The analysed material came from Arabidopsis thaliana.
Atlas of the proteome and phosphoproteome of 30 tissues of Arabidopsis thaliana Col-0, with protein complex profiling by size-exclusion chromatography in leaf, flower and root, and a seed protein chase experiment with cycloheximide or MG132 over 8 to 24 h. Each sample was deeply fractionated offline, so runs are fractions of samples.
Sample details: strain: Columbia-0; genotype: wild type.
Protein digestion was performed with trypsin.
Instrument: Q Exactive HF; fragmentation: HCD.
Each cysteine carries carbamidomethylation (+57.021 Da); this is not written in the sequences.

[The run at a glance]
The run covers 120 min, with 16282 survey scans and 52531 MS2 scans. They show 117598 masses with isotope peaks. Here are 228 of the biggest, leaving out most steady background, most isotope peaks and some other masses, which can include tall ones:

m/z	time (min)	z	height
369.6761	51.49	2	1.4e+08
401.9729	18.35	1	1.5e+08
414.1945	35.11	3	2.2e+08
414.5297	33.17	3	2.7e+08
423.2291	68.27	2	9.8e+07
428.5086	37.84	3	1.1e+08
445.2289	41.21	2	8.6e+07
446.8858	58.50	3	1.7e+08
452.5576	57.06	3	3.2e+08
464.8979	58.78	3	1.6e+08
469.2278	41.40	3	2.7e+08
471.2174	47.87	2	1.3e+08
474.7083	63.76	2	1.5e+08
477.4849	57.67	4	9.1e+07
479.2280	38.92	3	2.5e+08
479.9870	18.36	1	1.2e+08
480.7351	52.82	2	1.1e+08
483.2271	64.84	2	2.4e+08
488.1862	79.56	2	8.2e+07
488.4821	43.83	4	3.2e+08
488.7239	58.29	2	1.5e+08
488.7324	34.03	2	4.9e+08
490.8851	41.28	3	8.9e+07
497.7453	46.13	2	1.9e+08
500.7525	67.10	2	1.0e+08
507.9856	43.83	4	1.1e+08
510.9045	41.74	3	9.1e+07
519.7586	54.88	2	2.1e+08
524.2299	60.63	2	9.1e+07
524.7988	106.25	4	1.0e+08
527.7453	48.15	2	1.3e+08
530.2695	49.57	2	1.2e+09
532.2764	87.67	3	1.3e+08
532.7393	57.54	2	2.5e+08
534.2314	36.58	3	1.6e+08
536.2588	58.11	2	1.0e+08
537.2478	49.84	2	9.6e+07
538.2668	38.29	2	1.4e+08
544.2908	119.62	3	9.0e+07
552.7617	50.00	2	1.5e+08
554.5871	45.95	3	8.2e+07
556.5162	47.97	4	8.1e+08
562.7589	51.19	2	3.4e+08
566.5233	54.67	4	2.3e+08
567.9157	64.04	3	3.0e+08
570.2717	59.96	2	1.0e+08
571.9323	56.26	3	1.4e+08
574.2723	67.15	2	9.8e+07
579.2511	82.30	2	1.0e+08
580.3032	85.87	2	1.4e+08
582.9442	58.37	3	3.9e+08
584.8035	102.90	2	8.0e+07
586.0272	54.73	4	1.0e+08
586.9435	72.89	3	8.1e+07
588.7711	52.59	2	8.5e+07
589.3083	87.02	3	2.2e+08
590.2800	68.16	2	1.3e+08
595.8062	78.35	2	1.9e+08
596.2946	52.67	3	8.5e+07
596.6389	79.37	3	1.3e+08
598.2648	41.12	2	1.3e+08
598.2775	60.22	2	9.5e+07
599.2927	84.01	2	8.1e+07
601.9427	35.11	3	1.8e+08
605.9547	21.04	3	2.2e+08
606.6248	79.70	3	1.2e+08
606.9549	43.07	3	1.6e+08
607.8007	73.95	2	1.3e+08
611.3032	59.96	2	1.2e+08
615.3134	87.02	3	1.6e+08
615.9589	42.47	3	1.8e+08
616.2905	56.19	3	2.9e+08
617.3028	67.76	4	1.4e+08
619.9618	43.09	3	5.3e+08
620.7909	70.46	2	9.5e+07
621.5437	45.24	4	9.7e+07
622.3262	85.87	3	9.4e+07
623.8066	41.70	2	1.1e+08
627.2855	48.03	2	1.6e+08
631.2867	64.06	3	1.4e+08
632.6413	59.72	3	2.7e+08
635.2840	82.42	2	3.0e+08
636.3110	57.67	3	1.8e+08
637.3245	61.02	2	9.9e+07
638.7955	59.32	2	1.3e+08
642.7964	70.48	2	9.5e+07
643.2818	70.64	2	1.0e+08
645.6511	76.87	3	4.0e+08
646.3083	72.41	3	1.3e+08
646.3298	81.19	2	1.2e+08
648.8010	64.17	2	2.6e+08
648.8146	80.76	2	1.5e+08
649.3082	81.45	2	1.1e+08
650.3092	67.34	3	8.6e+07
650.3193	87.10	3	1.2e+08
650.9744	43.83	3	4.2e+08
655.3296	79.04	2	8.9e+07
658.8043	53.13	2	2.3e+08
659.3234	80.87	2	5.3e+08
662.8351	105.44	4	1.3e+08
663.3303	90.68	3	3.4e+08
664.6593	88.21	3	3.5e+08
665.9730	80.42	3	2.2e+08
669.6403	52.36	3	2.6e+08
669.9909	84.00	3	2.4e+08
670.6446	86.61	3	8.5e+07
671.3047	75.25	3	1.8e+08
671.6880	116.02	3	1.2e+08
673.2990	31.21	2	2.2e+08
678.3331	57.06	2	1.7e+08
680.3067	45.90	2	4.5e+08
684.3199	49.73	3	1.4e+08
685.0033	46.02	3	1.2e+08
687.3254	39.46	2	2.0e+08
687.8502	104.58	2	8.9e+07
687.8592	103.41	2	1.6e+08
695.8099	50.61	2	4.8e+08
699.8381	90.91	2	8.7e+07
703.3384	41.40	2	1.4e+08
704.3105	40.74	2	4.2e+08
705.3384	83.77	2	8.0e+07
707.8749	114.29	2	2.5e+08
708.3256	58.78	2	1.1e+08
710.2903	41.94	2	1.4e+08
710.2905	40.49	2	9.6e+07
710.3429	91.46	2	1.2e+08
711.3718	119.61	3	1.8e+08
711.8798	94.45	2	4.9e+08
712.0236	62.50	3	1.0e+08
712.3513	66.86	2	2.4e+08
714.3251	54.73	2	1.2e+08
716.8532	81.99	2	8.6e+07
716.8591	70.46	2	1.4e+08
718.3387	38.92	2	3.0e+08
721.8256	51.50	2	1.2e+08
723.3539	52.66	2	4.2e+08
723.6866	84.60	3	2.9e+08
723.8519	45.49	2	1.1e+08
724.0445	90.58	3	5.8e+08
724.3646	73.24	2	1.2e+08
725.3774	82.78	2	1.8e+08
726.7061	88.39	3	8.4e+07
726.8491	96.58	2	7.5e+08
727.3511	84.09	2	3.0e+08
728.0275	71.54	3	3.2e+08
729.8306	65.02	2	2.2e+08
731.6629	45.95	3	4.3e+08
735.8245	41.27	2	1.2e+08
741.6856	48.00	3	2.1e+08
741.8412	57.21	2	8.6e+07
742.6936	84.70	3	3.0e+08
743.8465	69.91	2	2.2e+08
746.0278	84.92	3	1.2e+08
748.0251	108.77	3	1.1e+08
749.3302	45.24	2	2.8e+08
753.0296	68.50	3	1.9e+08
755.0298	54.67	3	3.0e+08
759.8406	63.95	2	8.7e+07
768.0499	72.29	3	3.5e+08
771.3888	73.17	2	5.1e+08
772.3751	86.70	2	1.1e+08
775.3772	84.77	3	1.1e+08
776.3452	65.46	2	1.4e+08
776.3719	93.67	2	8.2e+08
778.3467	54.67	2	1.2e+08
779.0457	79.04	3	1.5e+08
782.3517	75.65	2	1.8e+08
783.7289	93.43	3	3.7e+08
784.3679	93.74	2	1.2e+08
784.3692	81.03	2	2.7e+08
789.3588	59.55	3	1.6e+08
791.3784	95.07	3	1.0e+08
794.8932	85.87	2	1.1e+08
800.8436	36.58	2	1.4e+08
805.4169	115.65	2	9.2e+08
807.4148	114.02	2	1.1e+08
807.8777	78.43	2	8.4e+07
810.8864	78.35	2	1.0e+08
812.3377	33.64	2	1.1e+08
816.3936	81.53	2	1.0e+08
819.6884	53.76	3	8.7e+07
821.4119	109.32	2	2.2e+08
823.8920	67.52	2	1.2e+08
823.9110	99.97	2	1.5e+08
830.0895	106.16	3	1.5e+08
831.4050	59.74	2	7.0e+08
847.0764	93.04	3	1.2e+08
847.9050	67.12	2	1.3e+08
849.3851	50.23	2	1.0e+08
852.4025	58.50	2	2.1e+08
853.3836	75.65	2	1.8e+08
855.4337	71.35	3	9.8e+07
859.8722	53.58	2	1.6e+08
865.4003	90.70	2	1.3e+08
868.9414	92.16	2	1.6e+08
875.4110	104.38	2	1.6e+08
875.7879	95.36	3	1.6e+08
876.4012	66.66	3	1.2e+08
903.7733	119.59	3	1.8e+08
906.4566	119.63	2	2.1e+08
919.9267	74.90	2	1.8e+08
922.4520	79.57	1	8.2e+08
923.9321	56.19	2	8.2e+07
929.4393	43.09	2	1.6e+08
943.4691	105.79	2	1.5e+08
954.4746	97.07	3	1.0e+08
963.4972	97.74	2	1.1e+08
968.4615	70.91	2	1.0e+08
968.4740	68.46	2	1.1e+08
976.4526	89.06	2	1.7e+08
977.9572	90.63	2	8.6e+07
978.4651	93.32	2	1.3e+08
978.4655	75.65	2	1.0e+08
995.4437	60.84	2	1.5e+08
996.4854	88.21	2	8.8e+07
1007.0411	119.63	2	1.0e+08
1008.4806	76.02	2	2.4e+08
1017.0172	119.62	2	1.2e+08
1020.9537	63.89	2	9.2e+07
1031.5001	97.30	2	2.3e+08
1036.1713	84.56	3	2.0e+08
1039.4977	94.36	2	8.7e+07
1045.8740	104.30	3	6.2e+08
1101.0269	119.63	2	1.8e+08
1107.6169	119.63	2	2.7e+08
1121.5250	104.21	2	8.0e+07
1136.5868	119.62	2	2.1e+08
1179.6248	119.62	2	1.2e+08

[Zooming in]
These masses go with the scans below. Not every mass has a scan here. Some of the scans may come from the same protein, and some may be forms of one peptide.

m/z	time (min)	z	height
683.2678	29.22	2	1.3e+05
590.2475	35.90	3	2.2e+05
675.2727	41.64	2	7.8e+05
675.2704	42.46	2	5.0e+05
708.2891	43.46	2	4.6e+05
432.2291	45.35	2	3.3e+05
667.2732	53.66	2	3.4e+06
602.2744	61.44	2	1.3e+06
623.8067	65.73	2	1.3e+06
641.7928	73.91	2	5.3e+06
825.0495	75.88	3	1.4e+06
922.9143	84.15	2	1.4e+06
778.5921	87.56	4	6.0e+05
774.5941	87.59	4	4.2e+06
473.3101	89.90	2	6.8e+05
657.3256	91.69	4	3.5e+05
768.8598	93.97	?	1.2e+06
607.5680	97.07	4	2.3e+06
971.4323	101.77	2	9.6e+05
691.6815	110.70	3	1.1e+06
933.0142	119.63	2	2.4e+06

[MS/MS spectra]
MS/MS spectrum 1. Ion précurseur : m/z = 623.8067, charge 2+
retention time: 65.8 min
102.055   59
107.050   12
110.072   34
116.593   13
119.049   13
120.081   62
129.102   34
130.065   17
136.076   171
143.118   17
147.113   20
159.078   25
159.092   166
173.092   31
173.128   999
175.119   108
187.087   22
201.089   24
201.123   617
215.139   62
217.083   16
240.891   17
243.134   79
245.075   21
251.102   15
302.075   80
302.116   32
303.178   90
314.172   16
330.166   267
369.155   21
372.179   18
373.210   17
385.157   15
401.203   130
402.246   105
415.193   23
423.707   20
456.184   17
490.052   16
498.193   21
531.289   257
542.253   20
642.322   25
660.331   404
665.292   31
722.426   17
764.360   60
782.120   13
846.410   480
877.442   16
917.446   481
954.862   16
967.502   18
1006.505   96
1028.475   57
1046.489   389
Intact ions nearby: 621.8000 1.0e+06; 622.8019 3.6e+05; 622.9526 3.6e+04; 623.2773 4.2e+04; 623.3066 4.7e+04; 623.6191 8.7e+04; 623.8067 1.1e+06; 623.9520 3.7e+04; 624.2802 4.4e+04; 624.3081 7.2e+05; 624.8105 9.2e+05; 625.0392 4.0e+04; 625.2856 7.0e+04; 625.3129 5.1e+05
Fragment assignments: Imm-E = 102.055, Imm-W = 159.092, internal EA-CO = 173.092, a2 = 173.128, y1 = 175.119, internal EA = 201.089, b2 = 201.123, internal LE-CO = 215.139, internal LE = 243.134, y2 = 303.178, internal LEA = 314.172, b3 = 330.166, a4 = 373.210, b4 = 401.203, y3 = 402.246, y6-NH3++ = 415.193, y6++ = 423.707, y4 = 531.289, y5-H2O = 642.322, y5 = 660.331, y6 = 846.410, y7 = 917.446, y8-H2O = 1028.475, y8 = 1046.489
Best match: SLEAWEEVQR
Estimated confidence: 0.99
Lower-ranked matches: none found

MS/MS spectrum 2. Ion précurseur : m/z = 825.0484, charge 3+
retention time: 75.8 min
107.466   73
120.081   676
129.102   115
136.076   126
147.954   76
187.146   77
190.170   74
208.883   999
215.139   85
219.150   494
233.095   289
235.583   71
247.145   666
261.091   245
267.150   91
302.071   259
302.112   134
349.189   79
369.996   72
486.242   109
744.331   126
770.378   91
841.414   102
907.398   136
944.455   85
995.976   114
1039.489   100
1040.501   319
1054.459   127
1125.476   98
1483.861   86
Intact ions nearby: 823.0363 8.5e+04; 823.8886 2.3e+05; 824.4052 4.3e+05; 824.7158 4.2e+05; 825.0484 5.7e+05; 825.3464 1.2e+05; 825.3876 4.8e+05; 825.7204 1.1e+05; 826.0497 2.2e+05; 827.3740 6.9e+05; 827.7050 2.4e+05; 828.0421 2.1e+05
Fragment assignments: Imm-F = 120.081, Imm-Y = 136.076, a2 = 233.095, b2 = 261.091, y3 = 349.189, y4 = 486.242, y6 = 744.331, y7 = 907.398, y8 = 1054.459
Best match: EMLTQLDKETASAFYEEHSSR at M+1
Estimated confidence: 0.85
Lower-ranked matches: none found

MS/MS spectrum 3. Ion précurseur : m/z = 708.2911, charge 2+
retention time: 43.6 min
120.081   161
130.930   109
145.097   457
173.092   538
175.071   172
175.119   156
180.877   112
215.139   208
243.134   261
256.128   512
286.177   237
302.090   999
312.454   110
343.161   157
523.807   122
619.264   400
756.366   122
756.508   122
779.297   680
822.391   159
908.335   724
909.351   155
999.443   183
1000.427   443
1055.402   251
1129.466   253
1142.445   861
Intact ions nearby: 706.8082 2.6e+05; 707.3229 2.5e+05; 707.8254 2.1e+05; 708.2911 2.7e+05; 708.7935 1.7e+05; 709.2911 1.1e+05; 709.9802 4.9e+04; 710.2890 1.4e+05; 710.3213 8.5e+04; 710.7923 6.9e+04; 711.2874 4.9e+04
Fragment assignments: Imm-F = 120.081, b2 = 175.071, y1 = 175.119, b3-H2O = 256.128, b4-H2O = 343.161, y5 = 619.264, y6 = 779.297, y7 = 908.335, y8 = 1055.402, y9 = 1142.445
Best match: SSVSFECGEEER
Estimated confidence: 0.99
Lower-ranked matches: none found

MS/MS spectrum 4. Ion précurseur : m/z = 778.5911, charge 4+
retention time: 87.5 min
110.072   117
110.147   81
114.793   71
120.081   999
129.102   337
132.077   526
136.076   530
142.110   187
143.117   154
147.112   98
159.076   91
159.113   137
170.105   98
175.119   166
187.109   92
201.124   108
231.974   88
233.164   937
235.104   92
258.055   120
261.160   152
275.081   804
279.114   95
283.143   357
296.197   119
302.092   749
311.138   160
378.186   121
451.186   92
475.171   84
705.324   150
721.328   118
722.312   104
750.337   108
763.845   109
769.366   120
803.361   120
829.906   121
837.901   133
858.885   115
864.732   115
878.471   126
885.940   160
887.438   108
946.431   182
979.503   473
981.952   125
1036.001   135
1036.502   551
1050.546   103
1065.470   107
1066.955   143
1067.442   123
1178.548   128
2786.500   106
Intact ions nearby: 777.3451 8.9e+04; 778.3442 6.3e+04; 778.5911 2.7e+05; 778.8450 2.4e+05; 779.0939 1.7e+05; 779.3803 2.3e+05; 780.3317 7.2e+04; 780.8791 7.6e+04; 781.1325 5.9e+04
Fragment assignments: Imm-H = 110.072, Imm-F = 120.081, Imm-Y = 136.076, y1 = 175.119, b2-NH3 = 258.055, y4++ = 261.160, b2 = 275.081, y15++ = 858.885, y7 = 878.471, y8 = 979.503, y17++ = 981.952, y9 = 1050.546
Best match: NCSASALSYGHM[Oxidation]VDSFDDSATVEEFAKR at M+1
Estimated confidence: 0.90
Lower-ranked matches: none found

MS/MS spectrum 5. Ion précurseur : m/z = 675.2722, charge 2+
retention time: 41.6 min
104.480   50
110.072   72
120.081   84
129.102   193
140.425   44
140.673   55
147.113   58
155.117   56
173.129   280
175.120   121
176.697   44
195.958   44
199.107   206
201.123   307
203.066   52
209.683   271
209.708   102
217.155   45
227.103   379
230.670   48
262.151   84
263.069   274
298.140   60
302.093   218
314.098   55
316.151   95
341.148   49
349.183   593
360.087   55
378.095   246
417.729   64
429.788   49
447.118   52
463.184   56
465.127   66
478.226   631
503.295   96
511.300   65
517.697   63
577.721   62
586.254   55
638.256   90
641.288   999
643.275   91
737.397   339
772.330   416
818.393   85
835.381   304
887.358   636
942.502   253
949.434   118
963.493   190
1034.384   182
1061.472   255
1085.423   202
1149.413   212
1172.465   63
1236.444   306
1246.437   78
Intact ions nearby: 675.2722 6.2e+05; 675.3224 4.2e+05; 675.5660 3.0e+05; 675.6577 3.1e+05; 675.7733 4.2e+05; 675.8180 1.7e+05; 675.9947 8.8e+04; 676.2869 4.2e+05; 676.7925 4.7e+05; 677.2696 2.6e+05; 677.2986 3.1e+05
Fragment assignments: a2 = 173.129, y1 = 175.120, b2 = 201.123, internal SD = 203.066, y2 = 262.151, internal DM[Oxidation] = 263.069, b3-H2O = 298.140, b3 = 316.151, y3 = 349.183, internal DM[Oxidation]D = 378.095, b4 = 463.184, internal SDM[Oxidation]D = 465.127, y4 = 478.226, y8++ = 517.697, y5 = 641.288, precursor-CH4SO++ = 643.275, y6 = 772.330, y7 = 887.358, y8 = 1034.384, y9-CH4SO = 1085.423, y9 = 1149.413, y10 = 1236.444
Best match: LSDM[Oxidation]DMYESSR
Estimated confidence: 0.99
Lower-ranked matches: none found

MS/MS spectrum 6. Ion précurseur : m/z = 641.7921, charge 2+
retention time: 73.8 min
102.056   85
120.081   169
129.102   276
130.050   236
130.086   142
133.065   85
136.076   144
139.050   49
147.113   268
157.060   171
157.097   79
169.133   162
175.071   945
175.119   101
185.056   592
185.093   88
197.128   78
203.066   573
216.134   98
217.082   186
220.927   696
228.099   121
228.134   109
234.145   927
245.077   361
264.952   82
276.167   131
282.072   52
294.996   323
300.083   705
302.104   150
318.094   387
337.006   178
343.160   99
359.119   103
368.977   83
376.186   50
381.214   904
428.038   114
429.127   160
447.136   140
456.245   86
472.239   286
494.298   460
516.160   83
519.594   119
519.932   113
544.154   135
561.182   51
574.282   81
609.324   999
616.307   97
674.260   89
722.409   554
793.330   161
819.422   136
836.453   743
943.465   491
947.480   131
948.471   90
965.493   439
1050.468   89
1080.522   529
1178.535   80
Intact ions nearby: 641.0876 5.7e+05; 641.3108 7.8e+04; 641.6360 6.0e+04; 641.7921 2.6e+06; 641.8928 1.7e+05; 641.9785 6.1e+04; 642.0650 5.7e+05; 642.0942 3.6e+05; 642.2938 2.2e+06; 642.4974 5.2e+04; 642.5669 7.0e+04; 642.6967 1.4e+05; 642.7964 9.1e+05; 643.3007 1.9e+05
Fragment assignments: Imm-E = 102.056, Imm-F = 120.081, y1-H2O = 129.102, y1-NH3 = 130.086, y1 = 147.113, a2 = 175.071, b2-H2O = 185.056, b2 = 203.066, y2-H2O = 216.134, internal DE-CO = 217.082, internal NL = 228.134, y2 = 234.145, internal DE = 245.077, b3-H2O = 300.083, b3 = 318.094, internal NLD = 343.160, internal DEN = 359.119, internal DLF = 376.186, y3 = 381.214, b4-H2O = 429.127, b4 = 447.136, internal NLDL = 456.245, y4 = 494.298, b5-NH3 = 544.154, b5 = 561.182, y5 = 609.324, b6 = 674.260, y6 = 722.409, y7-NH3 = 819.422, y7 = 836.453, y8-H2O = 947.480, y8-NH3 = 948.471, y8 = 965.493, y9 = 1080.522
Best match: DSDENLDLFSK
Estimated confidence: 0.99
Lower-ranked matches: none found

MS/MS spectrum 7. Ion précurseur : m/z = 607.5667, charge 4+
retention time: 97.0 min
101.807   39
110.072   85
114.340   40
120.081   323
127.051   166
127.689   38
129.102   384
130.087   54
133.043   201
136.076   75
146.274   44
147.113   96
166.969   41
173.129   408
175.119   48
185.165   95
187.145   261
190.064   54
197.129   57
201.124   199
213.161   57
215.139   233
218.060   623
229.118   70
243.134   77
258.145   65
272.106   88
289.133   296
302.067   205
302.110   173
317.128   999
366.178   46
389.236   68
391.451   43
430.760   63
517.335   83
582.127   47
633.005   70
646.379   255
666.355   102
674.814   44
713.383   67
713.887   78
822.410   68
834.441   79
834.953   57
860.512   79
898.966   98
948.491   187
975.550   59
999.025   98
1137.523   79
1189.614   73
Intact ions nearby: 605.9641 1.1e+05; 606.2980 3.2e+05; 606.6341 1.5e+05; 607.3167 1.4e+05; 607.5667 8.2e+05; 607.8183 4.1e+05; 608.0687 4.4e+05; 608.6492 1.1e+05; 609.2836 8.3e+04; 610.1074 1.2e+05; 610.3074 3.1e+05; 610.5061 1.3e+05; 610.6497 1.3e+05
Fragment assignments: Imm-H = 110.072, y1-H2O = 129.102, y1-NH3 = 130.087, a1 = 133.043, y1 = 147.113, internal TV-CO = 173.129, internal VL-CO = 185.165, internal LT-CO = 187.145, a2 = 190.064, internal LT-H2O = 197.129, internal TV = 201.124, internal VL = 213.161, internal LT = 215.139, b2 = 218.060, internal VE = 229.118, internal EI = 243.134, y2-H2O = 258.145, a3 = 289.133, b3 = 317.128, internal EHV = 366.178, y3 = 389.236, y7++ = 430.760, y4 = 517.335, y5 = 646.379, y17+++ = 666.355, y12++ = 713.383, y12++ 13C = 713.887, y14++ = 834.441, y7 = 860.512, y15++ = 898.966, y16++ = 948.491, y8 = 975.550, y17++ = 999.025, y10 = 1189.614
Best match: CGVLTVEIEHVDVDTLEKLEK at M+1
Estimated confidence: 0.99
Lower-ranked matches: none found

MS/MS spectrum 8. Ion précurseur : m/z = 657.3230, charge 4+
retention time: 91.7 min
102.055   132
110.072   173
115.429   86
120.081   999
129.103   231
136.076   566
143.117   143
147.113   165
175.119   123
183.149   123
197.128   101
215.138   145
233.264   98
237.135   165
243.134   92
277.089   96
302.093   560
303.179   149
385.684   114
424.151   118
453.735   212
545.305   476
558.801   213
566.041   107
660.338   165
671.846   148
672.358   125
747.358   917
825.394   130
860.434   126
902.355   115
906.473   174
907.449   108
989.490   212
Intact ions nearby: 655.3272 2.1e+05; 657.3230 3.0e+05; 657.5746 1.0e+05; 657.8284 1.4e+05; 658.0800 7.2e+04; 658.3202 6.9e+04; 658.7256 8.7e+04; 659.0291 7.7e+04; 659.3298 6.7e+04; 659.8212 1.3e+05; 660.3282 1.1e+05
Fragment assignments: Imm-E = 102.055, Imm-H = 110.072, Imm-F = 120.081, y1 = 175.119, internal EI-CO = 215.138, b2 = 237.135, internal EI = 243.134, y3 = 303.179, internal EFM[Oxidation] = 424.151, b8++ = 453.735, y5 = 545.305, b10++ = 558.801, y6 = 660.338, b12++ = 671.846, y7 = 747.358, y8 = 860.434, b8 = 906.473, y9 = 989.490
Best match: VHFSQHGIPLPEFM[Oxidation]EISDIEGAR at M+1
Estimated confidence: 0.99
Lower-ranked matches: none found

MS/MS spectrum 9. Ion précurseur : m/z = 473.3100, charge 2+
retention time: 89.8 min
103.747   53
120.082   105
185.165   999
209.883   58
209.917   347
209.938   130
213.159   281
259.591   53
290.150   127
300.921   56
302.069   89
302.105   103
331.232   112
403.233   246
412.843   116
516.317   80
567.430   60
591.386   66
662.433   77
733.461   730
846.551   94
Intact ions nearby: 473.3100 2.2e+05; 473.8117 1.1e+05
Fragment assignments: Imm-F = 120.082, a2 = 185.165, b2 = 213.159, internal AAF = 290.150, y3 = 331.232, internal IAAF = 403.233, y5 = 591.386, y6 = 662.433, y7 = 733.461, y8 = 846.551
Best match: VIAAFLLAK
Estimated confidence: 0.99
Lower-ranked matches: none found

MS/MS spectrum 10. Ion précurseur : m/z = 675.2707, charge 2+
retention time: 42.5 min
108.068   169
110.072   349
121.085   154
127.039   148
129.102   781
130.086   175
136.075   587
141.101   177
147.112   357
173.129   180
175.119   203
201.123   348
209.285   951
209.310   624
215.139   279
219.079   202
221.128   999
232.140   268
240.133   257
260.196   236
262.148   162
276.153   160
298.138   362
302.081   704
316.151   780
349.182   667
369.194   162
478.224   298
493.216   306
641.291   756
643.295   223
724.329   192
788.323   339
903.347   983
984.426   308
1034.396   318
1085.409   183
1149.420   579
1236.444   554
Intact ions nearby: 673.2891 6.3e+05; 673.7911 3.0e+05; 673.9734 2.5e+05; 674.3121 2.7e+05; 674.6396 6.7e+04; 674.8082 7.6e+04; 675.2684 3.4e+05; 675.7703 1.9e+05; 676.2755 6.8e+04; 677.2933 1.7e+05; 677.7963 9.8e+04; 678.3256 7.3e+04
Same precursor as scan 5. A modification may sit on another residue here, which would move the fragments between the two sites. Shared peaks include scan 5's y1, y2, y3, y4, y5, y8, y9 and y10.
Fragment assignments: Imm-Y = 136.075, a2 = 173.129, y1 = 175.119, b2 = 201.123, y2 = 262.148, b3-H2O = 298.138, b3 = 316.151, y3 = 349.182, y4 = 478.224, y5 = 641.291, y6-CH4SO = 724.329, y6 = 788.323, y7 = 903.347, y8 = 1034.396, y9 = 1149.420, y10 = 1236.444
Best match: LSDMDM[Oxidation]YESSR
Estimated confidence: 0.99
Lower-ranked matches: none found

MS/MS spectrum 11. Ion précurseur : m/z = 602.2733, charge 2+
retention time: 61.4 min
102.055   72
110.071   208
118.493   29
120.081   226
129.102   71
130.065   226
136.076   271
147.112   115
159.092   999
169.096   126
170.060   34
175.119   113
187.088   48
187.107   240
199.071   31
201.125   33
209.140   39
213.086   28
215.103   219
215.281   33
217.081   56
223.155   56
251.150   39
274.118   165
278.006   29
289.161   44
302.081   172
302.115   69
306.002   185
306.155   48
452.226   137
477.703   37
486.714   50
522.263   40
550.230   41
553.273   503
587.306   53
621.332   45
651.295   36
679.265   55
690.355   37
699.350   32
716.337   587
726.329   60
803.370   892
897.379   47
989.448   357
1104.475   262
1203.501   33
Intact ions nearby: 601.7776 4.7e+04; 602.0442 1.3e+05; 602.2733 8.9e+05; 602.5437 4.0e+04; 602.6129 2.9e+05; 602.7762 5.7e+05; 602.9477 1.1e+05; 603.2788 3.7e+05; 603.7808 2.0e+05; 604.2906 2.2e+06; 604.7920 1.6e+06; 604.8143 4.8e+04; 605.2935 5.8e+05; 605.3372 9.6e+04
Fragment assignments: Imm-Y = 136.076, Imm-W = 159.092, y1 = 175.119, a2 = 187.107, b2 = 215.103, internal WS = 274.118, y2 = 289.161, internal DW = 302.115, y3 = 452.226, y7-NH3++ = 486.714, y4 = 553.273, y5 = 716.337, y6 = 803.370, b7-H2O = 897.379, y7 = 989.448, y8 = 1104.475
Best match: VDWSYTYNR
Estimated confidence: 0.99
Lower-ranked matches: none found

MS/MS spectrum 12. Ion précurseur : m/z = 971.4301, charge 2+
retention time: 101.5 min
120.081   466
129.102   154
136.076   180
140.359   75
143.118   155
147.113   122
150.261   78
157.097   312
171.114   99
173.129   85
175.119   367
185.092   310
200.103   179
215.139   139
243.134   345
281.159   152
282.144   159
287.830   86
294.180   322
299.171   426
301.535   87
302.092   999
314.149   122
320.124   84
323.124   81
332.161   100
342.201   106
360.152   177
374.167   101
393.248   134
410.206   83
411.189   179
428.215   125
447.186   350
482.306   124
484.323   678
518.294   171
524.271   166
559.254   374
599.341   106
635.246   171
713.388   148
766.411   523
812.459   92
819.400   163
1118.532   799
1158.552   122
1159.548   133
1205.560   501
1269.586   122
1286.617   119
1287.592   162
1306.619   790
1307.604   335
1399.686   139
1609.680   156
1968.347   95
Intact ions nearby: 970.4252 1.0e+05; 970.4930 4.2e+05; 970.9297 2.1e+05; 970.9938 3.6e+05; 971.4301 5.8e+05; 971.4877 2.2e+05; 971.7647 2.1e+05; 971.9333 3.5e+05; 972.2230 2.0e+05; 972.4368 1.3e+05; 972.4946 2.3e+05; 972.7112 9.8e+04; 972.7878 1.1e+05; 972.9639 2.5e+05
Fragment assignments: Imm-F = 120.081, a2 = 157.097, y1 = 175.119, b2 = 185.092, b3-H2O = 314.149, internal FDG = 320.124, b3 = 332.161, b4 = 447.186, y4 = 518.294, b6 = 635.246, y6 = 819.400, y9 = 1118.532, y10 = 1205.560, y11 = 1306.619
Best match: SPFDGMTSPAMWDTLER at M+1
Estimated confidence: 0.99
Lower-ranked matches: none found

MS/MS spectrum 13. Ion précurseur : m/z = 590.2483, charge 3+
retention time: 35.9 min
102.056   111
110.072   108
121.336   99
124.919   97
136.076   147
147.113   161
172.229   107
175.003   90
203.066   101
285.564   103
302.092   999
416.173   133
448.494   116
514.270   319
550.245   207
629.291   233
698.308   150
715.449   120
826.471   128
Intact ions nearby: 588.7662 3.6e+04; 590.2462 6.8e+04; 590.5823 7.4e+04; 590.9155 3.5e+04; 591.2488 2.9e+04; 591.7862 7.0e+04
Fragment assignments: Imm-E = 102.056, y1 = 147.113, b4 = 514.270, y5 = 550.245, b5 = 629.291
Best match: RDELDCSDDINDSSK
Estimated confidence: 0.90
Lower-ranked matches: none found

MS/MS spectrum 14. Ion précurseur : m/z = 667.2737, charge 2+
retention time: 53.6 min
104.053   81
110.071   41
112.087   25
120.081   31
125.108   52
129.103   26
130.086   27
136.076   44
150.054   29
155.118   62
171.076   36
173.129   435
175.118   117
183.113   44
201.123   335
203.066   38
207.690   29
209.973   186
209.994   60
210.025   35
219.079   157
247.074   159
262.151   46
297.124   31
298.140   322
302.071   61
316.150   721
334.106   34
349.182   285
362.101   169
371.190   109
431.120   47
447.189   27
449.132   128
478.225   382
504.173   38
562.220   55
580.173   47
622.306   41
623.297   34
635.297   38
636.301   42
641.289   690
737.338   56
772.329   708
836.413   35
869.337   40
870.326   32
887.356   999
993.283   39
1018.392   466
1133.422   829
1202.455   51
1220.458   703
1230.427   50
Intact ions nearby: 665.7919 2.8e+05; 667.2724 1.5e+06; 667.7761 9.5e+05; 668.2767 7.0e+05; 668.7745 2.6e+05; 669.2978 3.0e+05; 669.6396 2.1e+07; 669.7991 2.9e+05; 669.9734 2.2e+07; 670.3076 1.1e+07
Against scan 10, this peptide measures about 15.99 Da lighter. Recurring here: scan 10's b2, b3, y1, y2, y3, y4 and y5. Shifted by that mass: scan 10's y6 to 772.329, y7 to 887.356, y8 to 1018.392, y9 to 1133.422, y10 to 1220.458.
Fragment assignments: Imm-M = 104.053, Imm-R-NH3 = 112.087, Imm-Y = 136.076, a2 = 173.129, y1 = 175.118, b2-H2O = 183.113, b2 = 201.123, internal SD = 203.066, internal DM-CO = 219.079, internal DM = 247.074, y2 = 262.151, b3-H2O = 298.140, b3 = 316.150, internal SDM = 334.106, y3 = 349.182, internal DMD = 362.101, b4 = 447.189, internal SDMD = 449.132, y4 = 478.225, b5 = 562.220, y5 = 641.289, y6 = 772.329, y7-NH3 = 870.326, y7 = 887.356, y8 = 1018.392, y9 = 1133.422, y10-H2O = 1202.455, y10 = 1220.458
Best match: LSDMDMYESSR
Estimated confidence: 0.99
Lower-ranked matches: none found

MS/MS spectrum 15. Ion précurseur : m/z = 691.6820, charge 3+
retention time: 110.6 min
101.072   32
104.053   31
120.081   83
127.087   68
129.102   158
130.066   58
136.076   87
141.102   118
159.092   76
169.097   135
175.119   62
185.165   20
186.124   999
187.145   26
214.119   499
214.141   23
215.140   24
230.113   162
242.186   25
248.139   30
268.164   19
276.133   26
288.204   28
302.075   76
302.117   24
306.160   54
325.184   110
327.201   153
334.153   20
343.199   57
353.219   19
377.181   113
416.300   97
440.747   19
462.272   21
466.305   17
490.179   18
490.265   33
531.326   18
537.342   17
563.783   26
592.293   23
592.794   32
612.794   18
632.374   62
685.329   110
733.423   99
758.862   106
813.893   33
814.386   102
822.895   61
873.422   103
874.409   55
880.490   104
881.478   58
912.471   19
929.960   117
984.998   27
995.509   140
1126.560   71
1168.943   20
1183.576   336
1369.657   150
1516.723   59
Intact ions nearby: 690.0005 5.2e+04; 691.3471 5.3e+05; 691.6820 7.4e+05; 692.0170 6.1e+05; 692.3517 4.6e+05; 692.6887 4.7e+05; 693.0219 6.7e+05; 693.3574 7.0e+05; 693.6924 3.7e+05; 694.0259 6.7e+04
Fragment assignments: Imm-Q = 101.072, Imm-M = 104.053, Imm-F = 120.081, Imm-W = 159.092, y1 = 175.119, a2 = 186.124, internal LT-CO = 187.145, b2 = 214.119, internal LT = 215.140, internal TQ = 230.113, internal KL = 242.186, internal QF-CO = 248.139, internal QF = 276.133, y2 = 288.204, internal FW-CO = 306.160, b3 = 327.201, internal FW = 334.153, internal LTQ = 343.199, internal TQF = 377.181, y3 = 416.300, y7++ = 440.747, internal WGMD = 490.179, internal LTQF = 490.265, y4 = 531.326, y9++ = 563.783, y10++ = 592.293, y10++ 13C = 592.794, y5 = 632.374, y11++ = 685.329, y6 = 733.423, y12++ = 758.862, y13-H2O++ = 813.893, y13-NH3++ = 814.386, y13++ = 822.895, y14++ = 873.422, y7 = 880.490, y15++ = 929.960, y8 = 995.509, y9 = 1126.560, y10 = 1183.576, y11 = 1369.657, y12 = 1516.723
Best match: NVLTQFWGMDFTTDKLR at M+1
Estimated confidence: 0.90
Lower-ranked matches: none found

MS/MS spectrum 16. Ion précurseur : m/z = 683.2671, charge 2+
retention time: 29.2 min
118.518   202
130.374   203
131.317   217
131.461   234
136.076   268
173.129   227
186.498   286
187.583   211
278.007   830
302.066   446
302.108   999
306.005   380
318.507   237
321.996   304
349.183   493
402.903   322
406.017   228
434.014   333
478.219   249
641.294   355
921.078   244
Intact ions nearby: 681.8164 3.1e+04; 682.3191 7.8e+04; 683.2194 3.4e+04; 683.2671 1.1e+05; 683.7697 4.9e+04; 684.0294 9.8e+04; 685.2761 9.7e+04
Compared with scan 5, this peptide measures about 15.99 Da heavier. Recurring here: that scan's y3, y4 and y5.
Fragment assignments: Imm-Y = 136.076, a2 = 173.129, y3 = 349.183, y4 = 478.219, y5 = 641.294
Best match: LSDM[Oxidation]DM[Oxidation]YESSR
Estimated confidence: 0.90
Lower-ranked matches: none found

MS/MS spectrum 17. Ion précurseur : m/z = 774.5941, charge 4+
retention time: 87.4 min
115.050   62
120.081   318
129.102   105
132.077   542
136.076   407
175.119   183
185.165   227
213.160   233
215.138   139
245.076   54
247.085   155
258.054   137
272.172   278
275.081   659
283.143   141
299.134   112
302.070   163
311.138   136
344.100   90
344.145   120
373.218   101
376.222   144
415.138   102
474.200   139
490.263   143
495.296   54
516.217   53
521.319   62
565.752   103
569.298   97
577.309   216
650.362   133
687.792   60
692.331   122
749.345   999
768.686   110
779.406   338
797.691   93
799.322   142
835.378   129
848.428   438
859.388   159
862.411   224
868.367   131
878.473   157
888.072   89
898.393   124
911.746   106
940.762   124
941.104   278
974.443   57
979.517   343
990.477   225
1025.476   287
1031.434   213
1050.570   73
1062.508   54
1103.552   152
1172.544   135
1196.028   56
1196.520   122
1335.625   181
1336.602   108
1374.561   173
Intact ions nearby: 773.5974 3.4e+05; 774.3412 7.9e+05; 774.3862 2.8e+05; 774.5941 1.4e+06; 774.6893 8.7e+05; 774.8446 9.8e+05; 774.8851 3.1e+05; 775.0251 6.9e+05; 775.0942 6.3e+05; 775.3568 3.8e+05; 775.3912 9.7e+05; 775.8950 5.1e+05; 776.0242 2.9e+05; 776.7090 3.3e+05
Fragment assignments: Imm-F = 120.081, Imm-Y = 136.076, y1 = 175.119, a2 = 247.085, b2-NH3 = 258.054, b2 = 275.081, b3-H2O = 344.100, b4-H2O = 415.138, y8++ = 490.263, y4 = 521.319, y10++ = 569.298, y5 = 650.362, y13-NH3++ = 749.345, y20+++ = 768.686, y6 = 779.406, y21+++ = 797.691, y22+++ = 835.378, y7 = 878.473, y24+++ = 888.072, y25+++ = 911.746, y26+++ = 940.762, y26+++ 13C = 941.104, y8 = 979.517, y21++ = 1196.028, y21++ 13C = 1196.520
Best match: NCSASALSYGHMVDSFDDSATVEEFAKR at M+1
Estimated confidence: 0.99
Lower-ranked matches: none found

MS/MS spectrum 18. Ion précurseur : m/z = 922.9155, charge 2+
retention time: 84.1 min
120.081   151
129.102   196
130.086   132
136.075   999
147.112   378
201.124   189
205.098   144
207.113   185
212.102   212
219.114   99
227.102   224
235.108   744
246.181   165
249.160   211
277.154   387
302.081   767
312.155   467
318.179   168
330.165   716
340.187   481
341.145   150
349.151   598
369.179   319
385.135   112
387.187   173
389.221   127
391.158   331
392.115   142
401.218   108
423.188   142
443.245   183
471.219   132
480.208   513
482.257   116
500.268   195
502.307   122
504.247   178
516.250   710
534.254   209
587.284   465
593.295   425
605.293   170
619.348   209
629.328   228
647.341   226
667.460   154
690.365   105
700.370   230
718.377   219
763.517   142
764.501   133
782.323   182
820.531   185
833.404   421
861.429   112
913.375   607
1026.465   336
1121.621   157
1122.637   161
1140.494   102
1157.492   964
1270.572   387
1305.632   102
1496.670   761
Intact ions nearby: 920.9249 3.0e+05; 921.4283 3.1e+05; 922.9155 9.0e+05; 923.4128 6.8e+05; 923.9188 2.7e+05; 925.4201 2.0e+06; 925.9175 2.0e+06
Fragment assignments: y1-H2O = 129.102, y1-NH3 = 130.086, Imm-Y = 136.075, y1 = 147.112, a2 = 207.113, b2 = 235.108, internal PEI = 340.187, internal NPE = 341.145, b3 = 349.151, y7 = 782.323, y8 = 913.375, y9 = 1026.465, y10 = 1157.492, y11 = 1270.572, y13 = 1496.670
Best match: YANPEIMIMENGYGDK
Estimated confidence: 0.99
Lower-ranked matches: none found

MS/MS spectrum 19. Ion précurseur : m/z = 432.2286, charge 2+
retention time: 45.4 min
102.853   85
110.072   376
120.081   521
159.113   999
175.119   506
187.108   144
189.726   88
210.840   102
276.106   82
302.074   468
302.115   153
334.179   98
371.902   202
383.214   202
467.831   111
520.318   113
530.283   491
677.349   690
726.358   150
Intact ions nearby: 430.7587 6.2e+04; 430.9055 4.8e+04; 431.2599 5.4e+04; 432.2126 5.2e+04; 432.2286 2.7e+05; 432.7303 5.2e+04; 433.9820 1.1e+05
Fragment assignments: Imm-H = 110.072, Imm-F = 120.081, a2 = 159.113, y1 = 175.119, b2 = 187.108, b3 = 334.179, y3 = 383.214, y4 = 530.283, y5 = 677.349
Best match: SVFFAHR
Estimated confidence: 0.98
Lower-ranked matches: none found

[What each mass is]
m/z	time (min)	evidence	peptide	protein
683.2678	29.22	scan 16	LSDM[Oxidation]DM[Oxidation]YESSR	Uncharacterized protein (A0A5S9XA81)
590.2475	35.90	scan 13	RDELDCSDDINDSSK	NPY3
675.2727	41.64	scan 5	LSDM[Oxidation]DMYESSR	Uncharacterized protein (A0A5S9XA81)
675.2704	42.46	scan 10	LSDMDM[Oxidation]YESSR	Uncharacterized protein (A0A5S9XA81)
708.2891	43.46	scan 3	SSVSFECGEEER	NPY3
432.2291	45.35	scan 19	SVFFAHR	At3g04600
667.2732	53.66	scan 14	LSDMDMYESSR	Uncharacterized protein (A0A5S9XA81)
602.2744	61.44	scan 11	VDWSYTYNR	NPY3
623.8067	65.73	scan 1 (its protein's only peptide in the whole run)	SLEAWEEVQR	Uncharacterized protein (Q9LH72) (rests on one peptide)
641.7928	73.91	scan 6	DSDENLDLFSK	Uncharacterized protein (A0A5S9XA81)
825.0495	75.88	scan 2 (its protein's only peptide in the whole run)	EMLTQLDKETASAFYEEHSSR at M+1	At1g17410 (rests on one peptide)
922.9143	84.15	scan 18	YANPEIMIMENGYGDK	BGLU22 (or a close relative)
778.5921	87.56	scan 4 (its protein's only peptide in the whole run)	NCSASALSYGHM[Oxidation]VDSFDDSATVEEFAKR at M+1	phosphoribosylaminoimidazole carboxylase (A0A654EZT9) (rests on one peptide)
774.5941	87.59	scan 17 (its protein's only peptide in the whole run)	NCSASALSYGHMVDSFDDSATVEEFAKR at M+1	phosphoribosylaminoimidazole carboxylase (A0A654EZT9) (rests on one peptide)
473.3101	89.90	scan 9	VIAAFLLAK	RPP2C
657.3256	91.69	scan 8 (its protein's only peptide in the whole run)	VHFSQHGIPLPEFM[Oxidation]EISDIEGAR at M+1	phosphoribosylaminoimidazole carboxylase (A0A654EZT9) (rests on one peptide)
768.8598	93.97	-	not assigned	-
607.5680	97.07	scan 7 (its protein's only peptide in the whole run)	CGVLTVEIEHVDVDTLEKLEK at M+1	phosphoribosylaminoimidazole carboxylase (A0A654EZT9) (rests on one peptide)
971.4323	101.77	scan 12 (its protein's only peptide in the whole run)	SPFDGMTSPAMWDTLER at M+1	GET3D (rests on one peptide)
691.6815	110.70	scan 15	NVLTQFWGMDFTTDKLR at M+1	RPS3AB
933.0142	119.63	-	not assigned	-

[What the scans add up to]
- Scans 3, 11 and 13: 3 peptides of Phototropic-responsive NPH3 family protein NPY3 (NPY3, Q9FN09). These scans cover residues 181-189, 297-308 and 358-372 of its 579 residues.
- Scans 4, 7, 8 and 17: 3 peptides of phosphoribosylaminoimidazole carboxylase (AN1_LOCUS10229, A0A654EZT9). These scans cover residues 124-172 and 195-217 of its 642 residues.
- Scans 5, 6, 10, 14 and 16: 2 peptides of Uncharacterized protein (C24_LOCUS11992, A0A5S9XA81). These scans cover residues 42-52 and 514-524 of its 569 residues.